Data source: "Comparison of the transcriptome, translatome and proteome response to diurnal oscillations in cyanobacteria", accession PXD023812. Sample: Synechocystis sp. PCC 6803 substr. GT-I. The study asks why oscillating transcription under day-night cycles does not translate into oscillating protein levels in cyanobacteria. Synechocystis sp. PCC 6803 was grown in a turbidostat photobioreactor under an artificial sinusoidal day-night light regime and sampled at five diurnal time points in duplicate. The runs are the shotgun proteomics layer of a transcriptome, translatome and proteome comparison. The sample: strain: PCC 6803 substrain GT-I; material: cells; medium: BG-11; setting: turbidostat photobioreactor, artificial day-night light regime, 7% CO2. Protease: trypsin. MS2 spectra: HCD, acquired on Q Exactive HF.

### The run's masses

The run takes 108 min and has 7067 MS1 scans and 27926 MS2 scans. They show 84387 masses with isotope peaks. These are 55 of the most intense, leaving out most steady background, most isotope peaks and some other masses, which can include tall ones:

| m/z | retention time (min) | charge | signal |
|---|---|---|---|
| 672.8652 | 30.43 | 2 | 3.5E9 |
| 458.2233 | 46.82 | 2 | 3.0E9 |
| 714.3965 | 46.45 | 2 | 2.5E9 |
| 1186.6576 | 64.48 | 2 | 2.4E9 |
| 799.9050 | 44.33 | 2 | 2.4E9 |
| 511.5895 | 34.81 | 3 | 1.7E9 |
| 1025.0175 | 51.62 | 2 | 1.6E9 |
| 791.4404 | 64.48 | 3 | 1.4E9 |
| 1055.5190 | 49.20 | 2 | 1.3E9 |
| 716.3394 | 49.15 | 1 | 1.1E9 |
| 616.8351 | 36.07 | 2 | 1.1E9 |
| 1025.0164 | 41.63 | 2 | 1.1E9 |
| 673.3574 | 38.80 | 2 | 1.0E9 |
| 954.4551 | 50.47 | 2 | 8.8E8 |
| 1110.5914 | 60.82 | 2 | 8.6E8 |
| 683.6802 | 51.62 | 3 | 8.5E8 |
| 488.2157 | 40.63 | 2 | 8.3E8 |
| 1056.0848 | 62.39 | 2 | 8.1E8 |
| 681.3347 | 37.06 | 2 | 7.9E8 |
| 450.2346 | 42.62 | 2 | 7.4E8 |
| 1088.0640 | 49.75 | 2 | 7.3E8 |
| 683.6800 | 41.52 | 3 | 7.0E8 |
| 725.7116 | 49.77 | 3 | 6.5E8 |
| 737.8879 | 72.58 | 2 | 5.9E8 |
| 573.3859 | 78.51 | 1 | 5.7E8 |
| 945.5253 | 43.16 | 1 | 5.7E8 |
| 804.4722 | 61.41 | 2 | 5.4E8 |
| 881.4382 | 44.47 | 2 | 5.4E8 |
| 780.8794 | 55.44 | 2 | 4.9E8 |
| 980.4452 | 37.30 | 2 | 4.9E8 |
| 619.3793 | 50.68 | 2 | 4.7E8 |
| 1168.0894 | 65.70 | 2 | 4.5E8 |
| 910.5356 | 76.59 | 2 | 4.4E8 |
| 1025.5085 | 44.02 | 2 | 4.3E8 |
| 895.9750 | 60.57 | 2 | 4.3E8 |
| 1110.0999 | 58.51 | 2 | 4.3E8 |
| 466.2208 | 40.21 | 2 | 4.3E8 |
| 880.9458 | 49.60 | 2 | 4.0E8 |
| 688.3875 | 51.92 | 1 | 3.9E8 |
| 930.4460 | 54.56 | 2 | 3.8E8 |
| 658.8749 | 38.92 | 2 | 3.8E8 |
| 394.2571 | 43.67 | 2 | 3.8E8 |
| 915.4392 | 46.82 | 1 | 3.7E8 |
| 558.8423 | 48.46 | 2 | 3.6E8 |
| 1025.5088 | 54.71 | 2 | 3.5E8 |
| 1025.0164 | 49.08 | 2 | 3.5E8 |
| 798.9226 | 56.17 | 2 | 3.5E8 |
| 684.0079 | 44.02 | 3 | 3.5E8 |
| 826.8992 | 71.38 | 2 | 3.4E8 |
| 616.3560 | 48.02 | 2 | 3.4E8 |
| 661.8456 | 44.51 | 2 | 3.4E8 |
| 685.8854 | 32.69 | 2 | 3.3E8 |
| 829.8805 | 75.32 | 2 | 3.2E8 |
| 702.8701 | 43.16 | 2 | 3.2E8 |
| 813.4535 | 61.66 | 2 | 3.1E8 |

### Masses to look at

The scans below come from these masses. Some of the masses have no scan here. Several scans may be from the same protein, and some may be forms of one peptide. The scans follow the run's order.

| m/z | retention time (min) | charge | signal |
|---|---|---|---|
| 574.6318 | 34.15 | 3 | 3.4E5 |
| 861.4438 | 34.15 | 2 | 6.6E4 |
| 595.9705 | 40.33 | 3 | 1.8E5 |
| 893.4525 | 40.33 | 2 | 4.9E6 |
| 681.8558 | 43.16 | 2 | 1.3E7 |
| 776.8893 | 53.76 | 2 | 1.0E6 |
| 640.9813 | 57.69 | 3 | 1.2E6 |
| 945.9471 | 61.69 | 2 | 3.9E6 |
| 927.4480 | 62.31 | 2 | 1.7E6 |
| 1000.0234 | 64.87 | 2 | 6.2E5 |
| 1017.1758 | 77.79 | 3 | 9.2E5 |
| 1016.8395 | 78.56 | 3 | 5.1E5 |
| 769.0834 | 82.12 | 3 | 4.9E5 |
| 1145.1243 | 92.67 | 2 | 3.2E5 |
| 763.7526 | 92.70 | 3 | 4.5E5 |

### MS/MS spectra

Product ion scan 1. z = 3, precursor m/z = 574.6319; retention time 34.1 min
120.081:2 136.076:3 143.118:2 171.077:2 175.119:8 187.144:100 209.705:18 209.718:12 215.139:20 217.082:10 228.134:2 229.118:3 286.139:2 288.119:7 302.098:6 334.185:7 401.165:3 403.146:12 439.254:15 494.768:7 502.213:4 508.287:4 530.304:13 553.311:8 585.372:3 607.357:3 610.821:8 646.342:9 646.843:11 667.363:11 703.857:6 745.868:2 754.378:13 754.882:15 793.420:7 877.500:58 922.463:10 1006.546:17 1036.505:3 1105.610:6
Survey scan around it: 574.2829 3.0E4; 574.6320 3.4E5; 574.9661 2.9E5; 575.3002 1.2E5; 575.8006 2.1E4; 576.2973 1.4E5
Assignment: TLTDADVEPLHNQIR
ID confidence: 99%
Peak assignments: 175.119: y1 | 530.304: y4 | 667.363: y5 | 334.185: y5 2+ | 877.500: y7 | 439.254: y7 2+ | 1006.546: y8 | 1105.610: y9 | 553.311: y9 2+ | 610.821: y10 2+ | 646.342: y11 2+ | 703.857: y12 2+ | 754.378: y13 2+ | 215.139: b2 | 494.768: y8-H2O 2+ | 745.868: y13-NH3 2+ | 187.144: a2 | 217.082: internal TD | 229.118: internal VE | 286.139: internal ADV | 288.119: internal TDA | 302.098: internal DAD | 401.165: internal DADV | 403.146: internal TDAD | 646.843: y11 2+ 13C | 754.882: y13 2+ 13C
Apparently also in the isolation window: LNEGEVYLGR [z=2] - 228.134: b2 | 508.287: y4 | 607.357: y5 | 793.420: y7 | 922.463: y8 | 1036.505: y9

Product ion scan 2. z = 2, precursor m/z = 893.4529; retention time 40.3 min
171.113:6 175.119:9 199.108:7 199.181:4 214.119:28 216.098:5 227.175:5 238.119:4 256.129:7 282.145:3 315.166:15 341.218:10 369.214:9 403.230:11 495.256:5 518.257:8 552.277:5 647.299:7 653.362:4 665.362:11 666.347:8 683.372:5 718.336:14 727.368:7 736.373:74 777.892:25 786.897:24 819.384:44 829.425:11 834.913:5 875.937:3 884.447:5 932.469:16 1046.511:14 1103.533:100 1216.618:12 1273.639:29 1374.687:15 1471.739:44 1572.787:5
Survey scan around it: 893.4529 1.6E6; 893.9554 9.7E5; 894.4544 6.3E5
Assignment: VNTPTGIGNITAEDVER
ID confidence: 99%
Peak assignments: 175.119: y1 | 403.230: y3 | 518.257: y4 | 647.299: y5 | 718.336: y6 | 819.384: y7 | 932.469: y8 | 1046.511: y9 | 1103.533: y10 | 1216.618: y11 | 1273.639: y12 | 1374.687: y13 | 1471.739: y14 | 736.373: y14 2+ | 1572.787: y15 | 786.897: y15 2+ | 214.119: b2 | 315.166: b3 | 683.372: b7 | 727.368: y14-H2O 2+ | 777.892: y15-H2O 2+ | 834.913: y16-H2O 2+ | 495.256: b5-H2O | 665.362: b7-H2O | 666.347: b7-NH3 | 884.447: precursor-H2O 2+ | 171.113: internal GI | 199.108: internal TP | 216.098: internal NT | 238.119: internal PTG-H2O | 256.129: internal PTG | 369.214: internal PTGI

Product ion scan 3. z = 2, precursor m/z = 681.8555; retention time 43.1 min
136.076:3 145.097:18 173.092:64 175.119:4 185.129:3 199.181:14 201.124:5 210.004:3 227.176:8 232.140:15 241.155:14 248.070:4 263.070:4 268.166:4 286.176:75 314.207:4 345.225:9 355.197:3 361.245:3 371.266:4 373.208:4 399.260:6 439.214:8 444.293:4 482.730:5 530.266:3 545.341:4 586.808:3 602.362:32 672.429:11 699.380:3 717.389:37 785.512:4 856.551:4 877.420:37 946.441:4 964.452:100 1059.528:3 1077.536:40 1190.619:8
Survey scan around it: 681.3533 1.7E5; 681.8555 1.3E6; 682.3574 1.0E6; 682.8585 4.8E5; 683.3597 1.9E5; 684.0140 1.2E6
Assignment: TALLSC[Carbamidomethyl]N[Deamidated]GTVLGR
ID confidence: 99%
Peak assignments: 175.119: y1 | 232.140: y2 | 345.225: y3 | 444.293: y4 | 545.341: y5 | 602.362: y6 | 717.389: y7 | 877.420: y8 | 439.214: y8 2+ | 964.452: y9 | 482.730: y9 2+ | 1077.536: y10 | 1190.619: y11 | 173.092: b2 | 286.176: b3 | 399.260: b4 | 699.380: y7-H2O | 946.441: y9-H2O | 1059.528: y10-H2O | 530.266: y10-H2O 2+ | 586.808: y11-H2O 2+ | 268.166: b3-H2O | 145.097: a2 | 371.266: a4 | 185.129: internal AL | 199.181: internal LL-CO | 201.124: internal LS | 227.176: internal LL | 248.070: internal SC[Carbamidomethyl] | 314.207: internal LLS

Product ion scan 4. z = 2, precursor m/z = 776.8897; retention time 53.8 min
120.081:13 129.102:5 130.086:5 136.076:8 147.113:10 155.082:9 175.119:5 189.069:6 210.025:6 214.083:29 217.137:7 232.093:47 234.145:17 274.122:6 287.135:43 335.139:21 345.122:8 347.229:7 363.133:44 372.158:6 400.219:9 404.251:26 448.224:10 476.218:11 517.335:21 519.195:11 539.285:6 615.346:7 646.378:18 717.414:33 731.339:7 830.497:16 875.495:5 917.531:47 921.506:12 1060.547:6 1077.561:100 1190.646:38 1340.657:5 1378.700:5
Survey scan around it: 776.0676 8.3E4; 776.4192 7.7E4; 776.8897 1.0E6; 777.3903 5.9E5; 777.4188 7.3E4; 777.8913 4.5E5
Assignment: SSGMIC[Carbamidomethyl]SLAELGLSK
ID confidence: 99%
Peak assignments: 147.113: y1 | 234.145: y2 | 347.229: y3 | 404.251: y4 | 517.335: y5 | 646.378: y6 | 717.414: y7 | 830.497: y8 | 917.531: y9 | 1077.561: y10 | 539.285: y10 2+ | 1190.646: y11 | 1378.700: y13 | 232.093: b3 | 363.133: b4 | 476.218: b5 | 129.102: y1-H2O | 130.086: y1-NH3 | 214.083: b3-H2O | 345.122: b4-H2O | 335.139: a4 | 448.224: a5 | 189.069: internal GM | 274.122: internal IC[Carbamidomethyl]

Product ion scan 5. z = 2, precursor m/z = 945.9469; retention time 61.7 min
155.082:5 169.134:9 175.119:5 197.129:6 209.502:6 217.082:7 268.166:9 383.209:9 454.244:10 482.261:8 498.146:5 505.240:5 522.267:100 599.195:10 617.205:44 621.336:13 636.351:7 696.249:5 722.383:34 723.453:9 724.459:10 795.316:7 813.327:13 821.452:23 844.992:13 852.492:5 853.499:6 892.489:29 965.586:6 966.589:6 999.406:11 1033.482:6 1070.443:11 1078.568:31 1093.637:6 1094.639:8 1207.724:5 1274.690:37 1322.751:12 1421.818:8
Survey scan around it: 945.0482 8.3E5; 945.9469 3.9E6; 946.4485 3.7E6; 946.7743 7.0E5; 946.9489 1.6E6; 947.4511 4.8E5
Assignment: [Gln->pyro-Glu]-QSDSDTPVWAVTVPSYR
ID confidence: 99%
Peak assignments: 175.119: y1 | 522.267: y4 | 621.336: y5 | 722.383: y6 | 821.452: y7 | 892.489: y8 | 1078.568: y9 | 1274.690: y11 | 617.205: b6 | 813.327: b8 | 999.406: b9 | 1070.443: b10 | 505.240: y4-NH3 | 498.146: b5-H2O | 599.195: b6-H2O | 696.249: b7-H2O | 795.316: b8-H2O | 169.134: internal PV-CO | 197.129: internal PV | 217.082: internal DT | 383.209: internal PVW | 454.244: internal PVWA

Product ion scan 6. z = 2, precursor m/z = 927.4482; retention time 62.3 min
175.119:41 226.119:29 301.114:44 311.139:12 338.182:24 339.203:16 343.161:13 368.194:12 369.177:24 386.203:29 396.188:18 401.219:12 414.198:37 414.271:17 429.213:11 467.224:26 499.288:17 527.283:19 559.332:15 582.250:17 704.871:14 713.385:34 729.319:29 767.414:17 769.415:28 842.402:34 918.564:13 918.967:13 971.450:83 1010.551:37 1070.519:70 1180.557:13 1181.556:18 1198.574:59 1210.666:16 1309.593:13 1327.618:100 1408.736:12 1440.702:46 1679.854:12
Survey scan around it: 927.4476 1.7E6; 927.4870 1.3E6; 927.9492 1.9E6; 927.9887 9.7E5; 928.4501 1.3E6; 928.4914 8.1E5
Assignment: AGGDLLEQVELFDEYR
ID confidence: 99%
Peak assignments: 175.119: y1 | 338.182: y2 | 467.224: y3 | 582.250: y4 | 729.319: y5 | 842.402: y6 | 971.450: y7 | 1070.519: y8 | 1198.574: y9 | 1327.618: y10 | 1440.702: y11 | 301.114: b4 | 414.198: b5 | 527.283: b6 | 1180.557: y9-H2O | 1181.556: y9-NH3 | 396.188: b5-H2O | 386.203: a5 | 499.288: a6 | 343.161: internal GGDL

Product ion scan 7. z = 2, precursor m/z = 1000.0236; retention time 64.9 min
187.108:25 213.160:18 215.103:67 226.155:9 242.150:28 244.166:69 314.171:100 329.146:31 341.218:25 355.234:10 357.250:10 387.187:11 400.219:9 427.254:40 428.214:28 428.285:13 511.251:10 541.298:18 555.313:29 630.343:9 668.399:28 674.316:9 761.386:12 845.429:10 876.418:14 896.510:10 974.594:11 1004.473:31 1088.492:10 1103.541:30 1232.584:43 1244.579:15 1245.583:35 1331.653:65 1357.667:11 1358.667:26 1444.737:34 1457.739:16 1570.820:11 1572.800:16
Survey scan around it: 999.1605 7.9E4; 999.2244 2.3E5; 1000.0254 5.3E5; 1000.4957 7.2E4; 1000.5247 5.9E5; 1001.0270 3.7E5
Assignment: DVVLQIVEVQDMSDALPK
ID confidence: 99%
Peak assignments: 244.166: y2 | 357.250: y3 | 428.285: y4 | 630.343: y6 | 761.386: y7 | 876.418: y8 | 1004.473: y9 | 1103.541: y10 | 1232.584: y11 | 1331.653: y12 | 1444.737: y13 | 1572.800: y14 | 215.103: b2 | 314.171: b3 | 427.254: b4 | 555.313: b5 | 668.399: b6 | 896.510: b8 | 226.155: y2-H2O | 187.108: a2 | 213.160: internal VL | 242.150: internal LQ | 341.218: internal VLQ | 355.234: internal LQI | 387.187: internal SDAL
Apparently also in the isolation window: DVNVLVLGEDVGLYGGSYK [z=2] - 329.146: b3 | 428.214: b4 | 511.251: y5 | 541.298: b5 | 674.316: y6 | 1244.579: y12 | 1357.667: y13

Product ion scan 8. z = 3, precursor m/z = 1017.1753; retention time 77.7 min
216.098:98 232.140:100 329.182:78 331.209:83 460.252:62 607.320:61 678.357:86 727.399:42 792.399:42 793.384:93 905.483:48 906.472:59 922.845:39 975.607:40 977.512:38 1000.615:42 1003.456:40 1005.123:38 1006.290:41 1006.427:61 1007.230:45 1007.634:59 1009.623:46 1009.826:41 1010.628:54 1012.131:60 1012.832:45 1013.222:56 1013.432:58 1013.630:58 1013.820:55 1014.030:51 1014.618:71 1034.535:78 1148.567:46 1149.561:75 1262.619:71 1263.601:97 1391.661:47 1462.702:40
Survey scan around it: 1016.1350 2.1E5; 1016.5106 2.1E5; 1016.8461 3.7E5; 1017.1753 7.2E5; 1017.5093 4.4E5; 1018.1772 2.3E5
Assignment: TNLLDGLITAFANNQAQNNGALN[Deamidated]AFEVGR at M+2
ID confidence: 85%
Peak assignments: 232.140: y2 | 331.209: y3 | 460.252: y4 | 607.320: y5 | 678.357: y6 | 793.384: y7 | 906.472: y8 | 977.512: y9 | 1034.535: y10 | 1148.567: y11 | 1262.619: y12 | 216.098: b2 | 329.182: b3 | 727.399: b7 | 1149.561: y11 13C

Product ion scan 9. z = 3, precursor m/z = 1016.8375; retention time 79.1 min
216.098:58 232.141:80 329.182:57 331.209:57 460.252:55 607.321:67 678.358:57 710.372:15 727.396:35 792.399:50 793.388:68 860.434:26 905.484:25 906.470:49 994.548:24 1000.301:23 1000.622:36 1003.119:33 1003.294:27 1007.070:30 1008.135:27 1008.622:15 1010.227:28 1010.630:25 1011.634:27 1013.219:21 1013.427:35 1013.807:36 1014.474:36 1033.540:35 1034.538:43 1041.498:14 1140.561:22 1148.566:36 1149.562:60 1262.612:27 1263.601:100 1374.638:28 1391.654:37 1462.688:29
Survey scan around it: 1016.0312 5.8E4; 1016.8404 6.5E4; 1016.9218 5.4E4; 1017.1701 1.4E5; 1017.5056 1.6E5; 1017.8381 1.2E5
Assignment: TNLLDGLITAFANNQAQN[Deamidated]N[Deamidated]GALNAFEVGR
ID confidence: 55%
Close rivals: TNLLDGLITAFANNQAQNN[Deamidated]GALN[Deamidated]AFEVGR (confidence 30%); TNLLDGLITAFANNQAQN[Deamidated]NGALN[Deamidated]AFEVGR (confidence 5%)
Peak assignments (first sequence): 232.141: y2 | 331.209: y3 | 460.252: y4 | 607.321: y5 | 678.358: y6 | 792.399: y7 | 905.484: y8 | 1033.540: y10 | 1148.566: y11 | 1263.601: y12 | 1391.654: y13 | 1462.688: y14 | 216.098: b2 | 329.182: b3 | 727.396: b7 | 1374.638: y13-NH3 | 710.372: b7-NH3 | 994.548: b10-H2O | 1034.538: y10 13C

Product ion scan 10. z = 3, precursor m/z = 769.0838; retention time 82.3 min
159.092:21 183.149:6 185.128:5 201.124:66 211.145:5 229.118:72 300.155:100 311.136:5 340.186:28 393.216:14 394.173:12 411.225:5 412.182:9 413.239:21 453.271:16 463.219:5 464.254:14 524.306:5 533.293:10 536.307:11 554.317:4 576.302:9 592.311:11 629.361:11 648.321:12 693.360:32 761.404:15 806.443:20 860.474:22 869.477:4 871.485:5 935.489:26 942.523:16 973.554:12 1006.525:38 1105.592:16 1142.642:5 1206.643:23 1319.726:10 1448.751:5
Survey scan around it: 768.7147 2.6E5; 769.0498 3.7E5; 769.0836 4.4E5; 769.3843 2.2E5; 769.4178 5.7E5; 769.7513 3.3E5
Assignment: DLALYAPLELTVAELTQAM[Oxidation]VK
ID confidence: 99%
Peak assignments: 393.216: y3 | 464.254: y4 | 592.311: y5 | 693.360: y6 | 806.443: y7 | 935.489: y8 | 1006.525: y9 | 1105.592: y10 | 1206.643: y11 | 1319.726: y12 | 229.118: b2 | 300.155: b3 | 413.239: b4 | 576.302: b5 | 629.361: y6-CH4SO | 871.485: y8-CH4SO | 942.523: y9-CH4SO | 1142.642: y11-CH4SO | 201.124: a2 | 183.149: internal PL-CO | 185.128: internal LA | 211.145: internal PL | 340.186: internal PLE | 411.225: internal APLE | 453.271: internal PLEL | 554.317: internal PLELT

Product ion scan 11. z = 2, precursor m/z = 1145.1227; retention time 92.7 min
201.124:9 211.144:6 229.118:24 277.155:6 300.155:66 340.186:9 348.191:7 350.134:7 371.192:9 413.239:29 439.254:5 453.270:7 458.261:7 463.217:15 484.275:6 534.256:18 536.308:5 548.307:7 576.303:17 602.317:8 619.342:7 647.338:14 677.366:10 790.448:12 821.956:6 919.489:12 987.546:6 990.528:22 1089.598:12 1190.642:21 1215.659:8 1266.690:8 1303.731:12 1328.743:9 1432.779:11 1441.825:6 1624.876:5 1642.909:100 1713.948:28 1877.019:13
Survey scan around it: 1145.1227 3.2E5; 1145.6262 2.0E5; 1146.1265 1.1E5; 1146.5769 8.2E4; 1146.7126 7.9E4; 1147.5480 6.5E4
Relative to scan 10, this peptide measures about 16.00 Da lighter. Shared peaks include scan 10's b2, b3, b4 and b5. Moved by the same mass: that scan's y6 to 677.366, y7 to 790.448, y8 to 919.489, y9 to 990.528, y10 to 1089.598.
Assignment: DLALYAPLELTVAELTQAMVK
ID confidence: 99%
Peak assignments: 677.366: y6 | 790.448: y7 | 919.489: y8 | 990.528: y9 | 1089.598: y10 | 1190.642: y11 | 1303.731: y12 | 1432.779: y13 | 1642.909: y15 | 821.956: y15 2+ | 1877.019: y17 | 229.118: b2 | 300.155: b3 | 413.239: b4 | 576.303: b5 | 647.338: b6 | 201.124: a2 | 548.307: a5 | 619.342: a6 | 211.144: internal PL | 277.155: internal LY | 340.186: internal PLE | 348.191: internal ALY | 453.270: internal PLEL
Apparently also in the isolation window: MDSTLGLEIIEVVEQAAIASAK [z=2] - 987.546: y10 | 1215.659: y12 | 1328.743: y13 | 1441.825: y14

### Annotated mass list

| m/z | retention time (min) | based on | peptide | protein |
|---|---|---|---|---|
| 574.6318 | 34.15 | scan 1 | TLTDADVEPLHNQIR | pheT |
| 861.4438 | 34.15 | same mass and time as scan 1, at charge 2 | TLTDADVEPLHNQIR | pheT |
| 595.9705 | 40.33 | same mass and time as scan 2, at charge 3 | VNTPTGIGNITAEDVER | pheT |
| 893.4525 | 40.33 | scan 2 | VNTPTGIGNITAEDVER | pheT |
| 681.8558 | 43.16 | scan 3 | TALLSC[Carbamidomethyl]N[Deamidated]GTVLGR | pheT |
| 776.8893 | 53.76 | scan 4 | SSGMIC[Carbamidomethyl]SLAELGLSK | pheT |
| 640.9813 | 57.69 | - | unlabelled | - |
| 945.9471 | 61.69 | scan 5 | [Gln->pyro-Glu]-QSDSDTPVWAVTVPSYR | pheT |
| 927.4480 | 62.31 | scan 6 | AGGDLLEQVELFDEYR | pheT |
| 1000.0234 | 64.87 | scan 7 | DVVLQIVEVQDMSDALPK | Sll1762 protein (P73643) |
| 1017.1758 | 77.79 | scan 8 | TNLLDGLITAFANNQAQNNGALN[Deamidated]AFEVGR at M+2 | pheT |
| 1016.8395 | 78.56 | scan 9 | TNLLDGLITAFANNQAQN[Deamidated]N[Deamidated]GALNAFEVGR (site uncertain) | pheT |
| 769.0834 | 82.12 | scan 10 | DLALYAPLELTVAELTQAM[Oxidation]VK | pheT |
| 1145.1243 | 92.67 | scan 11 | DLALYAPLELTVAELTQAMVK | pheT |
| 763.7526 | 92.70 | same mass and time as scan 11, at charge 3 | DLALYAPLELTVAELTQAMVK | pheT |

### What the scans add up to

- Scans 1, 2, 3, 4, 5, 6, 8, 9, 10 and 11: 8 peptides of Phenylalanine--tRNA ligase beta subunit (pheT, P74296). These scans cover residues 116-130, 426-442, 454-470, 556-584, 658-670, 724-760 and 783-797 of its 810 residues.